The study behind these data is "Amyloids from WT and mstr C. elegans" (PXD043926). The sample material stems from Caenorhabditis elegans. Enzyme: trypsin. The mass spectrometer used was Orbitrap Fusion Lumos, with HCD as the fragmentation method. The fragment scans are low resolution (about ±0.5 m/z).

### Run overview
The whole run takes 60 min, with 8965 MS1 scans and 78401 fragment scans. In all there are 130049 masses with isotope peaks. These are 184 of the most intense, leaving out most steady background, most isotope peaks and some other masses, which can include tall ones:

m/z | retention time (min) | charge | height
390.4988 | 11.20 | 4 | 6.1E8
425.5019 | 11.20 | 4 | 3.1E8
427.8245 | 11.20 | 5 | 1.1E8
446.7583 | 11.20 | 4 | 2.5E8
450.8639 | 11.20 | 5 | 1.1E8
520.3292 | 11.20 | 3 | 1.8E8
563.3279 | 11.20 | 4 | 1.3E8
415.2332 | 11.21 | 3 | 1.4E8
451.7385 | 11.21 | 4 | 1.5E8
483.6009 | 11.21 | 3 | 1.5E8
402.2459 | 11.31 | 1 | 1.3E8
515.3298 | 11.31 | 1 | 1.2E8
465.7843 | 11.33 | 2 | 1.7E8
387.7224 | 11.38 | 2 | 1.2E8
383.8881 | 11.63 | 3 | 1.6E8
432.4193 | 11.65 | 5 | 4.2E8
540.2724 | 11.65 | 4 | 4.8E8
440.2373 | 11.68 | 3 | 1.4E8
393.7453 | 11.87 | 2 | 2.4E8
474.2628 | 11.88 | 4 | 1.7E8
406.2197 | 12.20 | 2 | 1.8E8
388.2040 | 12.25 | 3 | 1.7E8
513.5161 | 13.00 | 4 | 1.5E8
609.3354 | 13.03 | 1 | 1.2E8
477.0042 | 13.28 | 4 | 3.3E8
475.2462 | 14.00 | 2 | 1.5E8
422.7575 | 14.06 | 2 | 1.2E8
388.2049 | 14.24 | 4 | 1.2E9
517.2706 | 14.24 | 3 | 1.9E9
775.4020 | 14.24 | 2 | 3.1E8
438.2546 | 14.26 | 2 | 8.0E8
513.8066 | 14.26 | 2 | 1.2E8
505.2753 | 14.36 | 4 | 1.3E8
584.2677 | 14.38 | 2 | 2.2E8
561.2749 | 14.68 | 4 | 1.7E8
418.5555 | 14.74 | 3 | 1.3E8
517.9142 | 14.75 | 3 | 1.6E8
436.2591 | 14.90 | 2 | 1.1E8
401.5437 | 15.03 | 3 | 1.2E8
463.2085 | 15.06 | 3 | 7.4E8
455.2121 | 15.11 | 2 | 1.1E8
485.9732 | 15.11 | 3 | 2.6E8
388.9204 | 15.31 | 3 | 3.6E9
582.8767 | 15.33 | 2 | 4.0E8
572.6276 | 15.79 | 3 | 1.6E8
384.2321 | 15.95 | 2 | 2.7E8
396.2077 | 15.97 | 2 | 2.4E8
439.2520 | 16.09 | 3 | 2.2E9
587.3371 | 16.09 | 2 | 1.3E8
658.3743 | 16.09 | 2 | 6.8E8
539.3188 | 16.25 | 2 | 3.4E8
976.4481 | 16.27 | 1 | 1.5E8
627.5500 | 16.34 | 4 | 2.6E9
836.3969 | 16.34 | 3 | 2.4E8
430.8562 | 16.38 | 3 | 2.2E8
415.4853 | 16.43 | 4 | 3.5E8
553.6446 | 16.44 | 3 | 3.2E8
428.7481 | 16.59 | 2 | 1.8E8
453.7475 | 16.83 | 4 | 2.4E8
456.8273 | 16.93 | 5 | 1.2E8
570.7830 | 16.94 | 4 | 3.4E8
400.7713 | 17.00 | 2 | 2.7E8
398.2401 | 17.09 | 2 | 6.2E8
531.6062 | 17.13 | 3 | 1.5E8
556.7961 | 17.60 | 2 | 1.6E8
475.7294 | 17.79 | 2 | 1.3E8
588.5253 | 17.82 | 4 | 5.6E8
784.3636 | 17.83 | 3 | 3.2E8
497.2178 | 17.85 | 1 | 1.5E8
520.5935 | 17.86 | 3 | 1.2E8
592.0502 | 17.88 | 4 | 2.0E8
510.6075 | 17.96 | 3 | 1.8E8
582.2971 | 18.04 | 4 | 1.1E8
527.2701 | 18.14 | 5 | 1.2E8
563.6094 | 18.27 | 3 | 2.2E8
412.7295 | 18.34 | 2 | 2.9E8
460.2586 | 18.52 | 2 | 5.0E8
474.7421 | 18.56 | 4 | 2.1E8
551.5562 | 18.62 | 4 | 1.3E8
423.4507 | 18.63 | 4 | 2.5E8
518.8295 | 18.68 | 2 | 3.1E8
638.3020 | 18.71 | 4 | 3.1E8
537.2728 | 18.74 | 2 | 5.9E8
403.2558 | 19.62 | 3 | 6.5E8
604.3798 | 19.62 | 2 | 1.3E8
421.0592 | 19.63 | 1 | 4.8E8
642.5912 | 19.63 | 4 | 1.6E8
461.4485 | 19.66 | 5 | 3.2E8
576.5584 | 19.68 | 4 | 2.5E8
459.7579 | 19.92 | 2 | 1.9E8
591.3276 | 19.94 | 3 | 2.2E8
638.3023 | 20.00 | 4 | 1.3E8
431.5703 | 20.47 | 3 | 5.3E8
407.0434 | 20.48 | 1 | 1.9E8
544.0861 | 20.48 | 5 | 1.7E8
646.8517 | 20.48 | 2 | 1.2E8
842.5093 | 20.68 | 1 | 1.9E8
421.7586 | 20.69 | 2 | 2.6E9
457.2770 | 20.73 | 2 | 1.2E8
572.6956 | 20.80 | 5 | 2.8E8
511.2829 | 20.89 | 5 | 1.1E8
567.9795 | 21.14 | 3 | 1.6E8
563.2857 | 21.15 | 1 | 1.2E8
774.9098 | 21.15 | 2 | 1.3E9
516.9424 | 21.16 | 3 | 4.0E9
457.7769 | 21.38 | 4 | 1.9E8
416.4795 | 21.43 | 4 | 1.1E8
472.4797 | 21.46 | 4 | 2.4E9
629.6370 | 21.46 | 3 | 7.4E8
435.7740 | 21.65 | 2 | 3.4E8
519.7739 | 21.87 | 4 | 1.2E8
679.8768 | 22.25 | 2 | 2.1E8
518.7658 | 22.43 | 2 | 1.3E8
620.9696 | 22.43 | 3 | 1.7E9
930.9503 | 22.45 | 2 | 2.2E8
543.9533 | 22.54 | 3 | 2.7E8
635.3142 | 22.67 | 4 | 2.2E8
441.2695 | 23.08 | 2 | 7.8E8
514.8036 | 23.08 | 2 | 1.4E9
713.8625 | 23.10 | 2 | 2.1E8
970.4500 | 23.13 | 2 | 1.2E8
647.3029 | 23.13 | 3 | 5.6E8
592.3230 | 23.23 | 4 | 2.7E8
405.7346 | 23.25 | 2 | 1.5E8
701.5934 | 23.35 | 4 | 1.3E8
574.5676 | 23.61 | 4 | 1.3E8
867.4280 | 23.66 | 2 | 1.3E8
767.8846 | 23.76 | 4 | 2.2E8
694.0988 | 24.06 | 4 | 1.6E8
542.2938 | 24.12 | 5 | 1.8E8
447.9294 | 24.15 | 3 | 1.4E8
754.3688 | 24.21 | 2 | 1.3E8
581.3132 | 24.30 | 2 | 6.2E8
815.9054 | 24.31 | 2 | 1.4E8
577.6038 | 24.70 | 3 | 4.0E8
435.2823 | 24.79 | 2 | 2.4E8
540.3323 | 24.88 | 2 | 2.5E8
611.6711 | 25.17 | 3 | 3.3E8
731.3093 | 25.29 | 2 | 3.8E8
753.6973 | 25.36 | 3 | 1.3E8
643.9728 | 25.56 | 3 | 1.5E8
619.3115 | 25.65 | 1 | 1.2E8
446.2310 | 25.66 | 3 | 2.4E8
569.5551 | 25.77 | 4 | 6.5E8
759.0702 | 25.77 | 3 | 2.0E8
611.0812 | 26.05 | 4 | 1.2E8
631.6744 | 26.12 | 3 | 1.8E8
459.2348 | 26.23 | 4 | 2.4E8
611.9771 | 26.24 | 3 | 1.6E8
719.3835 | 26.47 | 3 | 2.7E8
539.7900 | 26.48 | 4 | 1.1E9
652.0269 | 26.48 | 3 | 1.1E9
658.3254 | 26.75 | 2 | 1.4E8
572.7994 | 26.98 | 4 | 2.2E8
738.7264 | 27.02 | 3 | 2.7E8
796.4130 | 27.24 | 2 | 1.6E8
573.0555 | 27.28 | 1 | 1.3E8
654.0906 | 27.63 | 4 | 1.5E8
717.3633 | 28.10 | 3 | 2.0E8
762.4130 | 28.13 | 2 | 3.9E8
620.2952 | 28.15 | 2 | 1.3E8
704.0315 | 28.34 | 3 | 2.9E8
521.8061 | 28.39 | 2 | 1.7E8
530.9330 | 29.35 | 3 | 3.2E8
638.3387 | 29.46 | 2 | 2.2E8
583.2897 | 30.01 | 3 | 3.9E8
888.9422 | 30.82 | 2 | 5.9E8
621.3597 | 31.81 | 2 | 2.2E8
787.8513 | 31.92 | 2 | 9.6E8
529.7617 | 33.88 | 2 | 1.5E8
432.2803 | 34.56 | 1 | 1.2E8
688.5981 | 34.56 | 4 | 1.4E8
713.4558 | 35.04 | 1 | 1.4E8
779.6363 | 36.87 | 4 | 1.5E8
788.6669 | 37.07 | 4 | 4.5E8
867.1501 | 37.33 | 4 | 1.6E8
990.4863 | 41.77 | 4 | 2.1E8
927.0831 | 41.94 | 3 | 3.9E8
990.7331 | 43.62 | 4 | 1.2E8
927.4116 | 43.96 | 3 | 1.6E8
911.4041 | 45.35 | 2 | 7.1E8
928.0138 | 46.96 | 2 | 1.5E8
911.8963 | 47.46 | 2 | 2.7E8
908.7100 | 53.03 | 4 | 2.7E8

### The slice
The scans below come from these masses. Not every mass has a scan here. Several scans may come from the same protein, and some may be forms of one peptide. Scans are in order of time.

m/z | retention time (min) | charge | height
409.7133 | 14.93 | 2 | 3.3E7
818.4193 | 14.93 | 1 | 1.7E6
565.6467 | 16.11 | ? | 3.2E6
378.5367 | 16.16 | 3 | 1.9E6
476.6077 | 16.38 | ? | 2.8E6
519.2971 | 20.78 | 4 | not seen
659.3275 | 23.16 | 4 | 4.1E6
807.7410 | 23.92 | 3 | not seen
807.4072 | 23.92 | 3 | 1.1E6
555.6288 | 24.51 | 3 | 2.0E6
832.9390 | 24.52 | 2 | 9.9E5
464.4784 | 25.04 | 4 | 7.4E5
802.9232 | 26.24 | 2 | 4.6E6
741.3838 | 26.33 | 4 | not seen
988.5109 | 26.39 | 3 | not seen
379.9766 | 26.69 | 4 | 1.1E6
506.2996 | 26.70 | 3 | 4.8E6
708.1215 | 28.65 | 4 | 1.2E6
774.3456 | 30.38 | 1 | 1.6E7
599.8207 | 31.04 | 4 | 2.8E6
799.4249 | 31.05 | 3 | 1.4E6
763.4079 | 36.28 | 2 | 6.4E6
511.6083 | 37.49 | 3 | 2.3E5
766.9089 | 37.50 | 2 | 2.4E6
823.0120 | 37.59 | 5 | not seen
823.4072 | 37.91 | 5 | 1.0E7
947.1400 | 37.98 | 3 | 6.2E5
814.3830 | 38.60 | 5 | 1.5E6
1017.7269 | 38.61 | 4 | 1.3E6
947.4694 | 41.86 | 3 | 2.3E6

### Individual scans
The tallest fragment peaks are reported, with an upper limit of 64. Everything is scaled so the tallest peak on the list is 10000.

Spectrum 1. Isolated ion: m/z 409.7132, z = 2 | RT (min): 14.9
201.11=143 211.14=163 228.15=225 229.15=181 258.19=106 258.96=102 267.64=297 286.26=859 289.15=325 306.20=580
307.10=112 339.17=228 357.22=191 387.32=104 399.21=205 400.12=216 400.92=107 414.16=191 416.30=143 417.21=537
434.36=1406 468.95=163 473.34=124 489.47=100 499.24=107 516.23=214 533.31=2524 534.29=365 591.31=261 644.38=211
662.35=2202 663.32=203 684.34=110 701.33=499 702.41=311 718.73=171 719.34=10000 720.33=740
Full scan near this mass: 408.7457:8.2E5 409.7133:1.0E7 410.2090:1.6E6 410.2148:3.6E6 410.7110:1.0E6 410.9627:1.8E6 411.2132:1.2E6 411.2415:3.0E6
Top hit: VGEVQMR
Probability correct: 99%
What each peak is: b3 (286.26), y2-NH3 (289.15), y2 (306.20), y3-NH3 (417.21), y3 (434.36), y4-NH3 (516.23), y4 (533.31), y4 iso1 (534.29), y5 (662.35), y5 iso1 (663.32), y6-H2O (701.33), y6 (719.34), y6 iso1 (720.33)

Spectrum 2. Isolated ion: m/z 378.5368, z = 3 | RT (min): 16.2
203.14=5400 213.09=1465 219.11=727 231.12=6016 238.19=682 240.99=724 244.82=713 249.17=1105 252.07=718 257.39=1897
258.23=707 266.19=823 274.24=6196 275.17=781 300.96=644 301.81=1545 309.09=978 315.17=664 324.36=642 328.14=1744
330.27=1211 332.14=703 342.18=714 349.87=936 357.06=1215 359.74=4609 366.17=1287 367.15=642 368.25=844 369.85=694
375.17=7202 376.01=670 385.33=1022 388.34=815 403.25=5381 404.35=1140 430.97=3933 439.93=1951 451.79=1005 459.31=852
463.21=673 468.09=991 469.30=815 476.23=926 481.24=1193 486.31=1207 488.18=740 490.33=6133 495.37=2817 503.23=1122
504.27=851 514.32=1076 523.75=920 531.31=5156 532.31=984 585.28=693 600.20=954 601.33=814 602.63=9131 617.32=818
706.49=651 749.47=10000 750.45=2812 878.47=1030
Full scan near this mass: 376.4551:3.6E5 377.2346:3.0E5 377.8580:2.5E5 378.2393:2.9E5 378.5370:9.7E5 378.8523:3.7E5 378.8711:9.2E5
Top hit: GPTEFAKEVR
Probability correct: 99%
What each peak is: b3-H2O (238.19), y2 (274.24), y5^2 (301.81), y9^3 (359.74), b7^2 or y6-H2O^2 (366.17), y6^2 (375.17), b4 or y3-H2O (385.33), y3 (403.25), y3 iso1 (404.35), b8^2 (430.97), y7^2 (439.93), y8^2 (490.33), y4-NH3 or b5-H2O (514.32), y4 (531.31), y6 (749.47), y6 iso1 (750.45), y7 (878.47)

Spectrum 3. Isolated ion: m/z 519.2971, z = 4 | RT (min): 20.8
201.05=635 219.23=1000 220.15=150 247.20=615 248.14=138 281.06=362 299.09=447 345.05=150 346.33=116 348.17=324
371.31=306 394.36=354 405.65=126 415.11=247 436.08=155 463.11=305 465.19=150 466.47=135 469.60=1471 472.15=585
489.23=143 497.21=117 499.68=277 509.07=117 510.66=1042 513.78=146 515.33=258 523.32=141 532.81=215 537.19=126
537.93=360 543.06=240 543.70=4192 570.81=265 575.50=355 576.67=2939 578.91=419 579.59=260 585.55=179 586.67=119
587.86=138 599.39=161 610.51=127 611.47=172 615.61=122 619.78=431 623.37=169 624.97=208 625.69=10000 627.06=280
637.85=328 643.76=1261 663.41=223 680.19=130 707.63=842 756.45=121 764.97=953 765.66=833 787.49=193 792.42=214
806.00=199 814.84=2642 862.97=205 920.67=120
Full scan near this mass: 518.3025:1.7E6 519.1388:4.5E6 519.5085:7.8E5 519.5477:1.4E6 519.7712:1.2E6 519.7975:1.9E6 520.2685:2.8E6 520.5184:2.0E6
Top hit: SIFVVDKEASKEIVTRPR
Probability correct: 99%
What each peak is: b2 (201.05), b3 (348.17), y6^2 (371.31), y9^2 or y14^3 (543.70), y15^3 (576.67), y10^2 (578.91), y16^3 (625.69), y11^2 (643.76), y12^2 (707.63), y14^2 or b15-H2O^2 (814.84)

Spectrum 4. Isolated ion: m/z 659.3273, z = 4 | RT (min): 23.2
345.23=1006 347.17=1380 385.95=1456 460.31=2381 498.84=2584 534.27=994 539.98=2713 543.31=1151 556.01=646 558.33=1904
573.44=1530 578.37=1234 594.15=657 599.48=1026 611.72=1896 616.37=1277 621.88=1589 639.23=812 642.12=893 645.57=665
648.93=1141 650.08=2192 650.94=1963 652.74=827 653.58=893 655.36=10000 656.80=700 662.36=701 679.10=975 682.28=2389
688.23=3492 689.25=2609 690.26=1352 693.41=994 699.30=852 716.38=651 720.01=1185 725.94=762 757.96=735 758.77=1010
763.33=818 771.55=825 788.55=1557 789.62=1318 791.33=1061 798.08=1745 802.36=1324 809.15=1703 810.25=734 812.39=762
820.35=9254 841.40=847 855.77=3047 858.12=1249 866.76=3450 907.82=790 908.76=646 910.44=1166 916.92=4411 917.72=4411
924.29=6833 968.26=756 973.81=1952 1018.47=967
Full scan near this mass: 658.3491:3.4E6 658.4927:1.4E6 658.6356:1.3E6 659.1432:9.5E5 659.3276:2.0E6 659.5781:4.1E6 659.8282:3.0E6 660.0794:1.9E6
Top hit: SRPGC(cam)MITDTTFRDAHQSLLATR
Probability correct: 99%
What each peak is: b6^2 (345.23), y3 (347.17), y4 (460.31), y9^2 (498.84), b5 (558.33), y5 (573.44), b18^3 (688.23), y7 (788.55), b7 (802.36), y14^2 (809.15), b14^2 (820.35), b15^2 (855.77), y15^2 (866.76), y16^2 (916.92), b16^2 (924.29), y17^2 (973.81), b9 (1018.47)

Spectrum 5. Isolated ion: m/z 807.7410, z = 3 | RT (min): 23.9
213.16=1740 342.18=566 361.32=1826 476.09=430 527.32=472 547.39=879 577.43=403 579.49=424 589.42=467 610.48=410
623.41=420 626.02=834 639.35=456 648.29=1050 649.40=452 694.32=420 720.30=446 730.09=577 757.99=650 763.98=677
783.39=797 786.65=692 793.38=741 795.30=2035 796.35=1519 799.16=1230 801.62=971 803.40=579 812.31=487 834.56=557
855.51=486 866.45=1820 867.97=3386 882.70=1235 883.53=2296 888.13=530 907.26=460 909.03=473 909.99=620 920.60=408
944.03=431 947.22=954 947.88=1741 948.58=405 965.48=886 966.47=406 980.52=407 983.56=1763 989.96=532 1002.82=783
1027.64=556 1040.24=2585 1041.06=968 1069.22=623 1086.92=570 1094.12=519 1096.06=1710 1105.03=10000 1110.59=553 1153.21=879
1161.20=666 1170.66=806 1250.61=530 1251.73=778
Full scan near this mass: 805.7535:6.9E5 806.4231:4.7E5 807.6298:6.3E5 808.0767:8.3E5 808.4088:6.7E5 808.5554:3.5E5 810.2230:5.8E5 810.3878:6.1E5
Top hit: VIENAEGVRTTPSTVAFTADGER isolated at M+1
Probability correct: 99%
What each peak is: b2 (213.16), b3 (342.18), y3 (361.32), b5 (527.32), y5 (547.39), b6-NH3 (639.35), y6 (648.29), y6 iso1 (649.40), y7 (795.30), prec-H2O^3 (801.62), b8 (812.31), y8 (866.45), y18^2 (947.88), y9 (965.48), y9 iso1 (966.47), y20^2 (1040.24), y22^2 (1161.20), b11 (1170.66), y12 (1250.61)

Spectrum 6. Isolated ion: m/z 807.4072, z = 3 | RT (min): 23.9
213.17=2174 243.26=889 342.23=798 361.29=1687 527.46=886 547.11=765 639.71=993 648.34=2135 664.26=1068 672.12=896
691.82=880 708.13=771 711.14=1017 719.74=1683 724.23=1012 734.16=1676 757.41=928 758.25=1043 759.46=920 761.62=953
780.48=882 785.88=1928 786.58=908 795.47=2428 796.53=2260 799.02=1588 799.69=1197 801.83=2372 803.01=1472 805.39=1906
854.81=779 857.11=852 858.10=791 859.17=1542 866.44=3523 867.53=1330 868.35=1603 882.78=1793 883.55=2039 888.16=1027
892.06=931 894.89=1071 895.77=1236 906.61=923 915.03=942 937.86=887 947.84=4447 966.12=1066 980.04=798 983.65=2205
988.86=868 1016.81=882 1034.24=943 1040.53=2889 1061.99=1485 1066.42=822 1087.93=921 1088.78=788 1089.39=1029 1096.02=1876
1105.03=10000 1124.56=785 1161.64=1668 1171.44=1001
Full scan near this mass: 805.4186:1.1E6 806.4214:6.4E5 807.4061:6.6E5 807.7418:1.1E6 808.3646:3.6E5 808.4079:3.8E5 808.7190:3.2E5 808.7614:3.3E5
Top hit: VIENAEGVRTTPSTVAFTADGER
Probability correct: 99%
What each peak is: b2 (213.17), b3 (342.23), y3 (361.29), b5 (527.46), y5 (547.11), y6 (648.34), y7 or b8-NH3 (795.47), y16^2 (854.81), y8 (866.44), y8 iso1 (867.53), b18^2 (937.86), y18^2 (947.84), y10 (1066.42)

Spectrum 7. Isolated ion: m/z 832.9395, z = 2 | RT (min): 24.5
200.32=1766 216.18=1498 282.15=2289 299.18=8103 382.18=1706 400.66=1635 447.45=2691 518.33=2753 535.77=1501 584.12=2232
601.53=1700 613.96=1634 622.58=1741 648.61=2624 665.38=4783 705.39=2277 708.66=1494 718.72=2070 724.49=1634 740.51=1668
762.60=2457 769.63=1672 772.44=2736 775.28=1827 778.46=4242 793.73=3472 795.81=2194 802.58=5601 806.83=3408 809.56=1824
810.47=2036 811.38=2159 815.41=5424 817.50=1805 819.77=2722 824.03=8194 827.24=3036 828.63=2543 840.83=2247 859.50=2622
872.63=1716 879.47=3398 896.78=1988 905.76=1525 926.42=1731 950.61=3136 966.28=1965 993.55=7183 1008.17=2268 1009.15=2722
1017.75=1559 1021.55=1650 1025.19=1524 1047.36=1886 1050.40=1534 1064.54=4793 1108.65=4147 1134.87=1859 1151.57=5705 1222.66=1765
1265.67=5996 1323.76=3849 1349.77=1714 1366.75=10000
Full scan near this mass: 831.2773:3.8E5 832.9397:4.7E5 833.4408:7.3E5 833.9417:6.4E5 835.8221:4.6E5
Top hit: QAVTNSANTLFATK(carb)R
Probability correct: 90%
What each peak is: b3-NH3 (282.15), b3 (299.18), b4-H2O (382.18), y4 (518.33), y5 (665.38), y6 (778.46), prec-H2O^2 (824.03), y7 (879.47), y8 (993.55), y9 (1064.54), y10 (1151.57), y11 (1265.67), y12 (1366.75)

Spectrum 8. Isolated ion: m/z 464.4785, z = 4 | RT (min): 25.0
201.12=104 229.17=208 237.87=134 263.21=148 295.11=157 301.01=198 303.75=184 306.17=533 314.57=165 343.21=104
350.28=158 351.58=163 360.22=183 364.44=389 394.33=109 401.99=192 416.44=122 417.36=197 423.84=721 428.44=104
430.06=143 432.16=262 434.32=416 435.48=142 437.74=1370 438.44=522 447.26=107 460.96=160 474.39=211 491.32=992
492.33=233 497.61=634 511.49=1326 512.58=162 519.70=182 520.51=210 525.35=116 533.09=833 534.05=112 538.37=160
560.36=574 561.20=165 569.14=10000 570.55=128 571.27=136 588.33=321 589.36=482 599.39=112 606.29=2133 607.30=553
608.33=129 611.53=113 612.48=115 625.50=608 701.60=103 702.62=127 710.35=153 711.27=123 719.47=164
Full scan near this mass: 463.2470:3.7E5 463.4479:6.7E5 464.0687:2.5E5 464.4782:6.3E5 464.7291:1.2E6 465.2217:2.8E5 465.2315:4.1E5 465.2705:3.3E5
Top hit: RGEREVFFDLN(deam)GQMR
Probability correct: 95%
What each peak is: y2 (306.17), b6^2 (364.44), y3 (434.32), y3 iso1 (435.48), b7^2 (437.74), y4 (491.32), y4 iso1 (492.33), b8^2 (511.49), b9^2 (569.14), y5-H2O (588.33), y5-NH3 (589.36), y5 (606.29), y5 iso1 (607.30), b10^2 (625.50)

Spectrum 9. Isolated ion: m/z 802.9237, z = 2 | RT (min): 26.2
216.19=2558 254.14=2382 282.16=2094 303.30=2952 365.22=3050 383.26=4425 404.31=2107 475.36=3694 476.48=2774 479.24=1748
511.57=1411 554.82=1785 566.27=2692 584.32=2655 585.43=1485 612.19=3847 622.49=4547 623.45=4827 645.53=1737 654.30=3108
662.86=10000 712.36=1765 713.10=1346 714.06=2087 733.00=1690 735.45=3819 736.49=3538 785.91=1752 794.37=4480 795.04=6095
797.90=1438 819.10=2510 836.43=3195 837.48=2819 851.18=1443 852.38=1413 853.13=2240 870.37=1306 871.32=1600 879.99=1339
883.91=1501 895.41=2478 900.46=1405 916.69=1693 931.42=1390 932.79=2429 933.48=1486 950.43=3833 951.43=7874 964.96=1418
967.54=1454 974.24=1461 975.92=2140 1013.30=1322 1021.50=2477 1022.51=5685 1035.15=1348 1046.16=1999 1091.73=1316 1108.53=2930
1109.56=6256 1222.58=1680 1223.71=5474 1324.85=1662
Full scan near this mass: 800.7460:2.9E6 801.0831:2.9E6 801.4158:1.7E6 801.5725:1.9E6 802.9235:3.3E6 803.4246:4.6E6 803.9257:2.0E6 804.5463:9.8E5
Top hit: (pyro)-QAVTNSANTLFATKR
Probability correct: 99%
What each peak is: a3 (254.14), b3 (282.16), y2 (303.30), b4-H2O (365.22), b4 (383.26), y3 (404.31), y4 (475.36), b5-H2O (479.24), y9^2 (511.57), y10^2 (554.82), b6-H2O (566.27), b6 (584.32), y11^2 (612.19), y5 (622.49), y6 (735.45), prec-H2O^2 (794.37), y7 (836.43), b9 (870.37), y8 (950.43), y9 (1021.50), y10 (1108.53), y11 (1222.58)

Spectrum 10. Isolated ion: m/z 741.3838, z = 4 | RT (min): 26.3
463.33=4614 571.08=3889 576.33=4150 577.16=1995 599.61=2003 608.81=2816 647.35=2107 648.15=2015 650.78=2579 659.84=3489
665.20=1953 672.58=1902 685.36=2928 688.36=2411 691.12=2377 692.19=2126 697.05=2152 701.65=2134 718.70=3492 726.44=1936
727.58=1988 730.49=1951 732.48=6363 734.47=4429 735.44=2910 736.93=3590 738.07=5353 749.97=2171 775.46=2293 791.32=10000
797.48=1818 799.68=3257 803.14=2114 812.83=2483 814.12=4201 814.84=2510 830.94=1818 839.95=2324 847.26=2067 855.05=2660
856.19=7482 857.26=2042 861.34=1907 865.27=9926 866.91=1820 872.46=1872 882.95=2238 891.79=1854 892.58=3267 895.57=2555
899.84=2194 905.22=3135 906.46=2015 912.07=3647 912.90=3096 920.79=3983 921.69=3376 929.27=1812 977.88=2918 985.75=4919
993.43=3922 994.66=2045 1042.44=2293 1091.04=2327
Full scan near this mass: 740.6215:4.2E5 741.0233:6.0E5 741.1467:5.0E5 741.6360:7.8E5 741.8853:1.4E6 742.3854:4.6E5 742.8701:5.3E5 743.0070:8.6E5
Top hit: IAEGKSLDDLKLSQETIQTTGSAIQC(cam)R
Probability correct: 99%
What each peak is: y3 (463.33), y4 (576.33), y4 iso1 (577.16), y5 (647.35), y6 (734.47), prec-H2O^4 (736.93), b14^2 (749.97), y7 (791.32), b16^2 (865.27), y8 (892.58), b18^2 (985.75), y9 (993.43), b10 (1042.44)

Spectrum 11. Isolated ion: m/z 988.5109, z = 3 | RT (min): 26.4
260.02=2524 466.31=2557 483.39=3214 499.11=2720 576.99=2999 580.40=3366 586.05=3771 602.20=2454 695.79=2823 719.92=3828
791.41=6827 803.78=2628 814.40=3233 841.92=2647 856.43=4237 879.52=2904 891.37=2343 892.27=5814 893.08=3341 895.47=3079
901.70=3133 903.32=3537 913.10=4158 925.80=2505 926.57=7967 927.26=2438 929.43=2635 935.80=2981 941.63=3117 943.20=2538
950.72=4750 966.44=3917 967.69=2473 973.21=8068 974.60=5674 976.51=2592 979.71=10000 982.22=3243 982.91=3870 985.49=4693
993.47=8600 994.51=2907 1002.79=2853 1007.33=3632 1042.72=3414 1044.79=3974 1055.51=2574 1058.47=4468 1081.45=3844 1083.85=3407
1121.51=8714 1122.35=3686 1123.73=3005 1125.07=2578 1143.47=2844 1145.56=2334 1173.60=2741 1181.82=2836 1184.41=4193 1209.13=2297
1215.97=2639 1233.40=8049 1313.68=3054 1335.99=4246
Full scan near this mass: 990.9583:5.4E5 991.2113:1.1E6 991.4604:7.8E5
Top hit: IAEGKSLDDLKLSQETIQTTGSAIQC(cam)R isolated at M+1
Probability correct: 90%
What each peak is: b5 (499.11), b16^3 or b11-H2O^2 (576.99), b11^2 (586.05), y7 (791.41), b8 or b15^2 (814.40), y8 (892.27), y8 iso1 (893.08), b9 (929.43), y26^3 (950.72), b18-H2O^2 or y9-NH3 (976.51), prec-H2O^3 (982.22), b18^2 (985.49), y9 (993.47), y9 iso1 (994.51), b10 (1042.72), y10 (1121.51), y10 iso1 (1122.35)

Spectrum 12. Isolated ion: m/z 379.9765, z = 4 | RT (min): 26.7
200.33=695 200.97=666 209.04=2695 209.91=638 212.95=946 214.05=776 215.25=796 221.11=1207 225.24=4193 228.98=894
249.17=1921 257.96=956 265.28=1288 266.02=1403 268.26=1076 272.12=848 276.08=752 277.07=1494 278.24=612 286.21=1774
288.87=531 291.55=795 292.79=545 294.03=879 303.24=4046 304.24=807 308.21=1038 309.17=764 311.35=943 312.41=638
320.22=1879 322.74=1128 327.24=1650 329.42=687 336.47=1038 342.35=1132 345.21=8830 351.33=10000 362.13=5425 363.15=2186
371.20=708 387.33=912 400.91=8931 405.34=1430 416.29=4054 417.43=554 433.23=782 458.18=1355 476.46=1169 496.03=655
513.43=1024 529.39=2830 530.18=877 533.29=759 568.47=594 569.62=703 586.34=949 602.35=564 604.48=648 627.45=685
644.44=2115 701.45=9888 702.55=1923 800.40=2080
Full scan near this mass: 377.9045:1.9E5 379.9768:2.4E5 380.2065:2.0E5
Top hit: AKFEQIVGDLIKR
Probability correct: 99%
What each peak is: y4^2 (265.28), y2-NH3 (286.21), y2 (303.24), y5^2 (322.74), y6^2 (351.33), y7^2 (400.91), y3 (416.29), y3 iso1 (417.43), y4 (529.39), b5-H2O or y10^2 (586.34), y5-NH3 (627.45), y5 (644.44), y6 (701.45), y6 iso1 (702.55)

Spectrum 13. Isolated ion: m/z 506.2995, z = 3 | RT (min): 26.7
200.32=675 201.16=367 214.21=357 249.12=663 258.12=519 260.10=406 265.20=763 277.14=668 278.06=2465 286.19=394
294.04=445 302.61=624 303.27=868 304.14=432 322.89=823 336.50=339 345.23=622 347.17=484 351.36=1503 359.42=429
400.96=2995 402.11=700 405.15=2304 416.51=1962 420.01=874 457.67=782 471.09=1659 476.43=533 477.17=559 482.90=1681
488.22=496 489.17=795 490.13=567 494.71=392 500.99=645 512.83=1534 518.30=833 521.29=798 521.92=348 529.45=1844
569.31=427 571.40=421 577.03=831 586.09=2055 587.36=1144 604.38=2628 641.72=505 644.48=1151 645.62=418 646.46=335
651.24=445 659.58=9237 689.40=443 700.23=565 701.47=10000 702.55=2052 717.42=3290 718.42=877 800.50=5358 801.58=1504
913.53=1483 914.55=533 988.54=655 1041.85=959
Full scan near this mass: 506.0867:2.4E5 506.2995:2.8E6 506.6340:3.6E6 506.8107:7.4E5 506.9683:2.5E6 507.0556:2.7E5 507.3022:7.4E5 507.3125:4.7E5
Same neutral mass as scan 12, at another charge and at about the same time. The peaks in common include scan 12's y2, y3, y4, y5, y5^2, y6, y6^2 and y7^2.
Top hit: AKFEQIVGDLIKR
Probability correct: 99%
What each peak is: b2 (200.32), y2 (303.27), y5^2 (322.89), b3 (347.17), y6^2 (351.36), b6^2 (359.42), y7^2 (400.96), y3 (416.51), b4 (476.43), y12^3 (482.90), y9^2 (521.29), y4 (529.45), y10-H2O^2 (577.03), y10^2 (586.09), b5-NH3 (587.36), b5 (604.38), y5 (644.48), y5 iso1 (645.62), y11^2 (659.58), y6 (701.47), y6 iso1 (702.55), b6 (717.42), b6 iso1 (718.42), y7 (800.50), y7 iso1 (801.58), y8 (913.53), y8 iso1 (914.55), b9 (988.54)

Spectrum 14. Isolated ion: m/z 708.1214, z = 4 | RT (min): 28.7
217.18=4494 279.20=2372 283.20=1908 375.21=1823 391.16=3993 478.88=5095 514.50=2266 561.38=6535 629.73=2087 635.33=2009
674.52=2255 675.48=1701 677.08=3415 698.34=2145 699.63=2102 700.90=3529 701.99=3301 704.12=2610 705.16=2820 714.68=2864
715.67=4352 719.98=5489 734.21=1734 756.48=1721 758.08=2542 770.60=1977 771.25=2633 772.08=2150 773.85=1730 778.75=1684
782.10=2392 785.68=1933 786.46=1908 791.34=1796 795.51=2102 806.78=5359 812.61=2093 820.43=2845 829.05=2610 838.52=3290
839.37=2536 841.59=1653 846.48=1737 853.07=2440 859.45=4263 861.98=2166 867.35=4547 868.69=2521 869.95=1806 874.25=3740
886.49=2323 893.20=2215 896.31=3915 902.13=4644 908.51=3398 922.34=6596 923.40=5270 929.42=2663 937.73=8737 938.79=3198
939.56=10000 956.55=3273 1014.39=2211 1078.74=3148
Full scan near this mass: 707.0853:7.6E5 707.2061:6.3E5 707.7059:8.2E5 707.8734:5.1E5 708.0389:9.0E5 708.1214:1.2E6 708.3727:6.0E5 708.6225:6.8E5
Top hit: ILTKGDNNQVDDRGLYAPGQLWLSR
Probability correct: 99%
What each peak is: y3 (375.21), y8^2 (478.88), y9^2 (514.50), y4 (561.38), y5 (674.52), b19^3 (677.08), b15^2 (820.43), y7 (859.45), y23^3 (868.69), y15^2 (874.25), b16-H2O^2 (893.20), b16^2 (902.13), b17^2 (937.73), y8 (956.55), b19^2 (1014.39), b20^2 (1078.74)

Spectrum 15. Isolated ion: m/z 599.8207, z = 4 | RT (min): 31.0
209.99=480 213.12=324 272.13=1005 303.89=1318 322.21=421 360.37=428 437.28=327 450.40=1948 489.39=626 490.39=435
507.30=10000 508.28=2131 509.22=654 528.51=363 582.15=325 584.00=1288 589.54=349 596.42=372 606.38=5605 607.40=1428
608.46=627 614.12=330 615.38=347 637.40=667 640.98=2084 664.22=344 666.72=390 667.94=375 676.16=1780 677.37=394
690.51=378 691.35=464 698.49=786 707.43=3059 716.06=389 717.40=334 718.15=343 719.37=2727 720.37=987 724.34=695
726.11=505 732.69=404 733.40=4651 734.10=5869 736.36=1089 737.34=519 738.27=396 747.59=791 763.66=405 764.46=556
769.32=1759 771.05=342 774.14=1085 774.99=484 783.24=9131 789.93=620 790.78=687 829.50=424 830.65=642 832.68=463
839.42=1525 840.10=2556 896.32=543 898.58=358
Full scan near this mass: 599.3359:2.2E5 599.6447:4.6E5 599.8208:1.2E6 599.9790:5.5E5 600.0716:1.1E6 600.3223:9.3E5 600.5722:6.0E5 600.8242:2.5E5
Top hit: ALHDAEVKSSQIADVLLVGGMSR
Probability correct: 99%
What each peak is: y6^2 (303.89), b3 (322.21), b4 (437.28), y4 (450.40), y5 (507.30), b11^2 (584.00), y6 (606.38), y6 iso1 (607.40), b6 (637.40), b13^2 (676.16), y7 (719.37), y7 iso1 (720.37), b14^2 (733.40), b7 (736.36), b7 iso1 (737.34), b15-H2O^2 (774.14), b15^2 (783.24), b16^2 (839.42)

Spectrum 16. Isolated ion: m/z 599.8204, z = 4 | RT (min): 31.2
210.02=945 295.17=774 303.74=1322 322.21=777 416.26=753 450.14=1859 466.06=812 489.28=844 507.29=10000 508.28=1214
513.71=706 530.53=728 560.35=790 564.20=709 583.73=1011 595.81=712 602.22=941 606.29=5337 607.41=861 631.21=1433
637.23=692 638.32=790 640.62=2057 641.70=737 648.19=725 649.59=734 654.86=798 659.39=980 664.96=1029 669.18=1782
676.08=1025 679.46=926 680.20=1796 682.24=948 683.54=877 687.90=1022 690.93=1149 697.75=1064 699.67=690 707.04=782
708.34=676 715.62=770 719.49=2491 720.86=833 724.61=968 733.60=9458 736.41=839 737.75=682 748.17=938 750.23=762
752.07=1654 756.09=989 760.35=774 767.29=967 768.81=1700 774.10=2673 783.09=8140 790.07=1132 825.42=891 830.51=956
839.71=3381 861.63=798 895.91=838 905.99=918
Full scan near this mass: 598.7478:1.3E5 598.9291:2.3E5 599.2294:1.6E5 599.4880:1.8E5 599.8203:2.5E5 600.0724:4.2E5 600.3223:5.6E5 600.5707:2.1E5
The same precursor as scan 15 and at about the same time. Recurring here: scan 15's b14^2, b15^2, b16^2, y4, y5, y6, y6^2 and y7.
Top hit: ALHDAEVKSSQIADVLLVGGMSR
Probability correct: 99%
What each peak is: y6^2 (303.74), b3 (322.21), y4 (450.14), y5-H2O or b14^3 (489.28), y5 (507.29), b11^2 (583.73), y6 (606.29), y6 iso1 (607.41), b6 (637.23), b12^2 (640.62), b13^2 (676.08), y13^2 (680.20), a7 (708.34), y7 (719.49), b14-H2O^2 (724.61), b14^2 (733.60), b7 (736.41), b15-H2O^2 (774.10), b15^2 (783.09), b16^2 (839.71)

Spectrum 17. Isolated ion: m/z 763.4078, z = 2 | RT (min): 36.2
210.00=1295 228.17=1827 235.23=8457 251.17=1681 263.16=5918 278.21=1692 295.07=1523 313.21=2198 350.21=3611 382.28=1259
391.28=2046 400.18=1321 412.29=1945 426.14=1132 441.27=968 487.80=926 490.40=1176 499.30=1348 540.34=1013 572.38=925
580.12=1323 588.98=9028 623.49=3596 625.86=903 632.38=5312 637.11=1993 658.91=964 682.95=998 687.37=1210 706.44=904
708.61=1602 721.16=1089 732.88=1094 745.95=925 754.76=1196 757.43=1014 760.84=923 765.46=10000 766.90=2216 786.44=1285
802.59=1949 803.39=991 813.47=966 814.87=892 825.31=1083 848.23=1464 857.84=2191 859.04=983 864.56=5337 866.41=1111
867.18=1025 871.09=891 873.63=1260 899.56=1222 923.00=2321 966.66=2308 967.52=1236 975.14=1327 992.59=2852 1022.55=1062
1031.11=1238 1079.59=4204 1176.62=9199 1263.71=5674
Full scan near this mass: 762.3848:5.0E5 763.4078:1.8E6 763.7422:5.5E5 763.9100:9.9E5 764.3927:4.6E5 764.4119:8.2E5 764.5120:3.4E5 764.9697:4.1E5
Top hit: VYSPSQVGAFVLMK
Probability correct: 99%
What each peak is: a2 (235.23), b2 (263.16), y2 (278.21), b3 (350.21), y3 (391.28), y4 (490.40), y10^2 (540.34), y11^2 (588.98), y12-H2O^2 (623.49), y12^2 (632.38), y7 (765.46), y8 (864.56), y9 (992.59), y10 (1079.59), y11 (1176.62), y12 (1263.71)

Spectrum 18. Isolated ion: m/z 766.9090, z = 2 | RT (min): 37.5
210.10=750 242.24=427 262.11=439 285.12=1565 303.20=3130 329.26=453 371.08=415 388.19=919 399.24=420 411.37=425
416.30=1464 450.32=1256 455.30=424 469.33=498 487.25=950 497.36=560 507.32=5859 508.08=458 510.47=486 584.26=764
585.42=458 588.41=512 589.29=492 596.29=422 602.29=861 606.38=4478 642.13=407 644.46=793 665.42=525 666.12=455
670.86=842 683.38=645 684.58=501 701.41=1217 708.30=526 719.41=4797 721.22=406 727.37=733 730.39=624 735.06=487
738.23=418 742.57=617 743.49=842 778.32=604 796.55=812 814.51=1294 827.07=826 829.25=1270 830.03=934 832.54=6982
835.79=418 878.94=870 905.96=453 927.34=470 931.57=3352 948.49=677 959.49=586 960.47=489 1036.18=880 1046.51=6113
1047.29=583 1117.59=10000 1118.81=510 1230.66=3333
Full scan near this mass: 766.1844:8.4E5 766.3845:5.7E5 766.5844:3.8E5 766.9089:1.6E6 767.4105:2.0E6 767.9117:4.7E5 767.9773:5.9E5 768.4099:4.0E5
Against scan 16, the neutral mass is about 863.45 Da lighter. Recurring here: that scan's y4, y5, y6 and y7.
Top hit: SSQIADVLLVGGMSR
Probability correct: 99%
What each peak is: y2 (262.11), b3-H2O (285.12), b3 (303.20), a4 (388.19), b4-NH3 (399.24), b4 (416.30), y4 (450.32), b5-H2O (469.33), b5 (487.25), y5 (507.32), b6-H2O (584.26), y6-H2O (588.41), b6 (602.29), y6 (606.38), b7-H2O (683.38), b7 (701.41), y7 (719.41), b8-H2O (796.55), b8 (814.51), y8 (832.54), y9 (931.57), y10 (1046.51), y11 (1117.59), y12 (1230.66)

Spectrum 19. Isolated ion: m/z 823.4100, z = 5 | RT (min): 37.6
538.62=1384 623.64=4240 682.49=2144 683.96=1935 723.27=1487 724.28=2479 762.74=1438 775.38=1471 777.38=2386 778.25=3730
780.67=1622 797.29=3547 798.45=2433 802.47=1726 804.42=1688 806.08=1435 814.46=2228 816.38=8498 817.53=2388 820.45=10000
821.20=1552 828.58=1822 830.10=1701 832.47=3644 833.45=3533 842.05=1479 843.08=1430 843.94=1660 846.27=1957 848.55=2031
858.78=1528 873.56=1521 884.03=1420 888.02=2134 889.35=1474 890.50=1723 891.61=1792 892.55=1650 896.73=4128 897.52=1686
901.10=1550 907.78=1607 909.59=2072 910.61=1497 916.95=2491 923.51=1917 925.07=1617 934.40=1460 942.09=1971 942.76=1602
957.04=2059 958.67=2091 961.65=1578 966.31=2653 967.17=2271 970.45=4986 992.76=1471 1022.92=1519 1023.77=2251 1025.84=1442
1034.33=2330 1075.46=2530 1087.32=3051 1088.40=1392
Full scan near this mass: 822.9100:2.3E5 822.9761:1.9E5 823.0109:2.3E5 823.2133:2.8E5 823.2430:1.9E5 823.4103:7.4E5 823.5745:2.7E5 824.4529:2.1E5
Top hit: SGNADVYKHEIPGGQYTNLQFQ(deam)AFSLGLGPQFDEVKR isolated at M+1
Probability correct: 45%
Could also be: SGNADVYKHEIPGGQYTN(deam)LQFQAFSLGLGPQFDEVKR isolated at M+1, 15%; SGNADVYKHEIPGGQYTNLQ(deam)FQAFSLGLGPQFDEVKR isolated at M+1, 10%; SGNADVYKHEIPGGQYTNLQFQAFSLGLGPQ(deam)FDEVKR isolated at M+1, 10%; something unlisted, 20%
What each peak is (top candidate): y11^2 (623.64), y15^2 (832.47), y23^3 (896.73), y17^2 (970.45), y9 (1075.46), b20^2 (1087.32)

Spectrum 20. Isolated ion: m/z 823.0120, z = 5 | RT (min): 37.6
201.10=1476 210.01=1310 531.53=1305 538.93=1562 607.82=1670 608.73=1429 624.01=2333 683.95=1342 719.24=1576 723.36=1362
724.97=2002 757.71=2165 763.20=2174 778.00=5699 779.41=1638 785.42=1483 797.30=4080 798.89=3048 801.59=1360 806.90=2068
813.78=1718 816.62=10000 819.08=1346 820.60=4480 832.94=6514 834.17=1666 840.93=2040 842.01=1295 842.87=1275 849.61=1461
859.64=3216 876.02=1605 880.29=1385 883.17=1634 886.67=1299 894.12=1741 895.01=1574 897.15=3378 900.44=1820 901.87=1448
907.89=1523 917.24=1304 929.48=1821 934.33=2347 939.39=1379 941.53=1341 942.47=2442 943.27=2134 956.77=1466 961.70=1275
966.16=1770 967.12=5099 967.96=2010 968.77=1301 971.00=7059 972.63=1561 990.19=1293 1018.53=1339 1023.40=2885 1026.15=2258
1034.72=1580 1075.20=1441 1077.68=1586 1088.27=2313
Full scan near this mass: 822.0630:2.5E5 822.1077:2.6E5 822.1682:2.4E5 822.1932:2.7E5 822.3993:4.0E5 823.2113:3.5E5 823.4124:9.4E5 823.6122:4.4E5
Top hit: SGNADVYKHEIPGGQYTNLQFQAFSLGLGPQFDEVKR
Probability correct: 90%
What each peak is: b11^2 (607.82), y14^2 (797.30), y15^2 (832.94), b9 (972.63), y8 (1018.53)

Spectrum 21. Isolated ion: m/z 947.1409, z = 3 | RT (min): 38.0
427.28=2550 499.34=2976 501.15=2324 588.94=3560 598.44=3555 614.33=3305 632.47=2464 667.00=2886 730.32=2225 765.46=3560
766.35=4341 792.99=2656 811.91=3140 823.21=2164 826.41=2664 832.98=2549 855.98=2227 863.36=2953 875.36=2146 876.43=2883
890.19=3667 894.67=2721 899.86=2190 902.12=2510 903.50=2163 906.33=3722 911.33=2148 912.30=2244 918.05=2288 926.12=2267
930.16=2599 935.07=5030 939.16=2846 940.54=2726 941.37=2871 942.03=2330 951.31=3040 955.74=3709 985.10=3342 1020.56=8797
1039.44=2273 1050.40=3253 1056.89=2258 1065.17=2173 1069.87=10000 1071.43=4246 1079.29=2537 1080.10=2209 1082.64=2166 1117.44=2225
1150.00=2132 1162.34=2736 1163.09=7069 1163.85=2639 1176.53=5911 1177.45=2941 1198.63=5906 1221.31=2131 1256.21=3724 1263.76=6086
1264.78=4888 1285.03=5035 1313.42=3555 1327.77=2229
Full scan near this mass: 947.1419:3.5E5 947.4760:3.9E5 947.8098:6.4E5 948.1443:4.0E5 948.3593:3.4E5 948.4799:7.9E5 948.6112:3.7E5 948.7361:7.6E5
Relative to scan 17, this peptide measures about 1313.60 Da heavier. Recurring here: scan 17's y7, y11, y11^2, y12 and y12^2.
Top hit: ASNGDAWVEAQGKVYSPSQVGAFVLMK
Probability correct: 90%
What each peak is: y11^2 (588.94), y12^2 (632.47), y7 (765.46), y16^2 (855.98), y25^3 (894.67), prec-H2O^3 (941.37), y18^2 (955.74), y20^2 (1069.87), y21^2 (1163.09), y11 (1176.53), y11 iso1 (1177.45), y12 (1263.76), y12 iso1 (1264.78)

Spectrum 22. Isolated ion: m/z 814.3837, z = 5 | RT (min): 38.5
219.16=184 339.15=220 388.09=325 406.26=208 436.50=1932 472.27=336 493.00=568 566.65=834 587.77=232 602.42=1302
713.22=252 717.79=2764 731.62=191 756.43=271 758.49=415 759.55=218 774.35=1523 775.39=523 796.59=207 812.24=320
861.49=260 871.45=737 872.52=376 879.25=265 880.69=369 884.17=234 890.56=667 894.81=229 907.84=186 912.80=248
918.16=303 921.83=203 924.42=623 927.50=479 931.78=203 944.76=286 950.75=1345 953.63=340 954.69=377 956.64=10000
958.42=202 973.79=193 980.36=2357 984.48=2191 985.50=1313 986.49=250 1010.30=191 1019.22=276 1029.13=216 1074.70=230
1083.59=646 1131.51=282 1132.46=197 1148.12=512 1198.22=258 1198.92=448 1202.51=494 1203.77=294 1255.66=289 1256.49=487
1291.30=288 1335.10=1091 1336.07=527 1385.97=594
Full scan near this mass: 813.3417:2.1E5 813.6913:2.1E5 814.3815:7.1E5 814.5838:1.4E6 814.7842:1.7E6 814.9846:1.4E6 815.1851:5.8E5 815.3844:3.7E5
Top hit: RPFEEDPLFAPTSADTEEEFEDWVEKNKEPVMQK
Probability correct: 90%
What each peak is: y3 (406.26), b7^2 (436.50), b9^2 (566.65), y5 (602.42), b6-H2O (756.43), y12^2 (758.49), b6 (774.35), b6 iso1 (775.39), b7 (871.45), b7 iso1 (872.52), b8 (984.48), b8 iso1 (985.50), b9 (1131.51), b9 iso1 (1132.46), y19^2 (1198.22), b10 (1202.51), y20^2 (1255.66), y21^2 (1291.30), y22^2 (1335.10)

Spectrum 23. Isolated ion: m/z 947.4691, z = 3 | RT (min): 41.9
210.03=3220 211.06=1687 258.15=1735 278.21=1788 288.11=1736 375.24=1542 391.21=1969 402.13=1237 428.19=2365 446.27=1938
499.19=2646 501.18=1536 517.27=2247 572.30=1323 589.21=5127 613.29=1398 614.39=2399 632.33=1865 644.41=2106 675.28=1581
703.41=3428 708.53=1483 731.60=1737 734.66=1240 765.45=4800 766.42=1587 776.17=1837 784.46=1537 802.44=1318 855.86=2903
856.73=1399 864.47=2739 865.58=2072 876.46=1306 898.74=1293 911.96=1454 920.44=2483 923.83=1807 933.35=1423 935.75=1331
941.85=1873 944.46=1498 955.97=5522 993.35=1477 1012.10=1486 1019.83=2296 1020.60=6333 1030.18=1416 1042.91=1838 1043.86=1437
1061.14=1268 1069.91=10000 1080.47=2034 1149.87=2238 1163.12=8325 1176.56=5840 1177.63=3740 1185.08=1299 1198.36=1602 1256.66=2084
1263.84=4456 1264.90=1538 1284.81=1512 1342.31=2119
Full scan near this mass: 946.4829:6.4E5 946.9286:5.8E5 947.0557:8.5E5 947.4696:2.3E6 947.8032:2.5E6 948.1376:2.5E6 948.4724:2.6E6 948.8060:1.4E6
Relative to scan 21, this peptide measures about 0.98 Da heavier. Shared peaks include that scan's y7, y11, y11^2, y12, y18^2 and y20^2.
Top hit: ASN(deam)GDAWVEAQGKVYSPSQVGAFVLMK
Probability correct: 80%
Could also be: something unlisted, 20%
What each peak is: y2 (278.21), y3 (391.21), b5-H2O (428.19), b5 (446.27), b6-H2O (499.19), b6 (517.27), y11^2 (589.21), b7 (703.41), y6 (708.53), y7 (765.45), y7 iso1 (766.42), b8-H2O (784.46), b8 (802.44), y8 (864.47), y17^2 (920.44), prec-H2O^3 (941.85), y18^2 (955.97), y20^2 (1069.91), y11 (1176.56), y11 iso1 (1177.63), y22^2 (1198.36), y12 (1263.84), y12 iso1 (1264.90)

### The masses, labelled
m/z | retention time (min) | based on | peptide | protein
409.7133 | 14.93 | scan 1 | VGEVQMR | csq-1
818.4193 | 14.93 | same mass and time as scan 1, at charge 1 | VGEVQMR | csq-1
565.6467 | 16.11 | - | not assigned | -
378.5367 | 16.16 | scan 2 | GPTEFAKEVR | pyc-1
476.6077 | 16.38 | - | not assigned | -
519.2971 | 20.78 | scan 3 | SIFVVDKEASKEIVTRPR | pyc-1
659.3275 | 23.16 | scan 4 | SRPGC(cam)MITDTTFRDAHQSLLATR | pyc-1
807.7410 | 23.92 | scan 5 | VIENAEGVRTTPSTVAFTADGER isolated at M+1 | hsp-6
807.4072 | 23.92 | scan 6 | VIENAEGVRTTPSTVAFTADGER | hsp-6
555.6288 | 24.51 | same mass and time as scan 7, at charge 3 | QAVTNSANTLFATK(carb)R | hsp-6
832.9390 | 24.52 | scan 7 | QAVTNSANTLFATK(carb)R | hsp-6
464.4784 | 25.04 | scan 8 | RGEREVFFDLN(deam)GQMR | pyc-1
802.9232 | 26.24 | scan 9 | (pyro)-QAVTNSANTLFATKR | hsp-6
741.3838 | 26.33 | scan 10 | IAEGKSLDDLKLSQETIQTTGSAIQC(cam)R | pyc-1
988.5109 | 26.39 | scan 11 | IAEGKSLDDLKLSQETIQTTGSAIQC(cam)R isolated at M+1 | pyc-1
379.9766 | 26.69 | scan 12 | AKFEQIVGDLIKR | hsp-6
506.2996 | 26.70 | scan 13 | AKFEQIVGDLIKR | hsp-6
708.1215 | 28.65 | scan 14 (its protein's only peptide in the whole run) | ILTKGDNNQVDDRGLYAPGQLWLSR | sec-11 (rests on one peptide)
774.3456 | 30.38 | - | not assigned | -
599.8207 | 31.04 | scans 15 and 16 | ALHDAEVKSSQIADVLLVGGMSR | hsp-6
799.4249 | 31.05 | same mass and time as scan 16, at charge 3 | ALHDAEVKSSQIADVLLVGGMSR | hsp-6
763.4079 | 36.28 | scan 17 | VYSPSQVGAFVLMK | hsp-6
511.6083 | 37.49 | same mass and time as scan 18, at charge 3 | SSQIADVLLVGGMSR | hsp-6
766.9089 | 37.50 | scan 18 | SSQIADVLLVGGMSR | hsp-6
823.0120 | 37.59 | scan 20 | SGNADVYKHEIPGGQYTNLQFQAFSLGLGPQFDEVKR | pyc-1
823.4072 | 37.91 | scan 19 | SGNADVYKHEIPGGQYTNLQFQ(deam)AFSLGLGPQFDEVKR isolated at M+1 (only a guess) | pyc-1, if the peptide is right
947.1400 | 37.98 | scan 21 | ASNGDAWVEAQGKVYSPSQVGAFVLMK | hsp-6
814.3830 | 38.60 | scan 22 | RPFEEDPLFAPTSADTEEEFEDWVEKNKEPVMQK | csq-1
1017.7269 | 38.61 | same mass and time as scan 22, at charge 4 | RPFEEDPLFAPTSADTEEEFEDWVEKNKEPVMQK | csq-1
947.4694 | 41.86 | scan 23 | ASN(deam)GDAWVEAQGKVYSPSQVGAFVLMK (uncertain) | hsp-6, if the peptide is right

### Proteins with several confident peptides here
- Scans 1 and 22: 2 peptides of Calsequestrin (csq-1, Q20203). These scans cover residues 220-260 of its 417 residues.
- Scans 2, 3, 4, 8, 10, 11 and 20: 6 peptides of Pyruvate carboxylase 1 (pyc-1, O17732). These scans cover residues 346-372, 545-577, 852-888 and 1067-1099 of its 1175 residues. Scan 19 may belong here too.
- Scans 5, 6, 7, 9, 12, 13, 15, 16, 17, 18 and 21: 7 peptides of Heat shock protein hsp-6 (hsp-6, P11141). These scans cover residues 55-77, 86-100, 125-151, 328-340 and 348-370 of its 657 residues. Scan 23 may belong here too.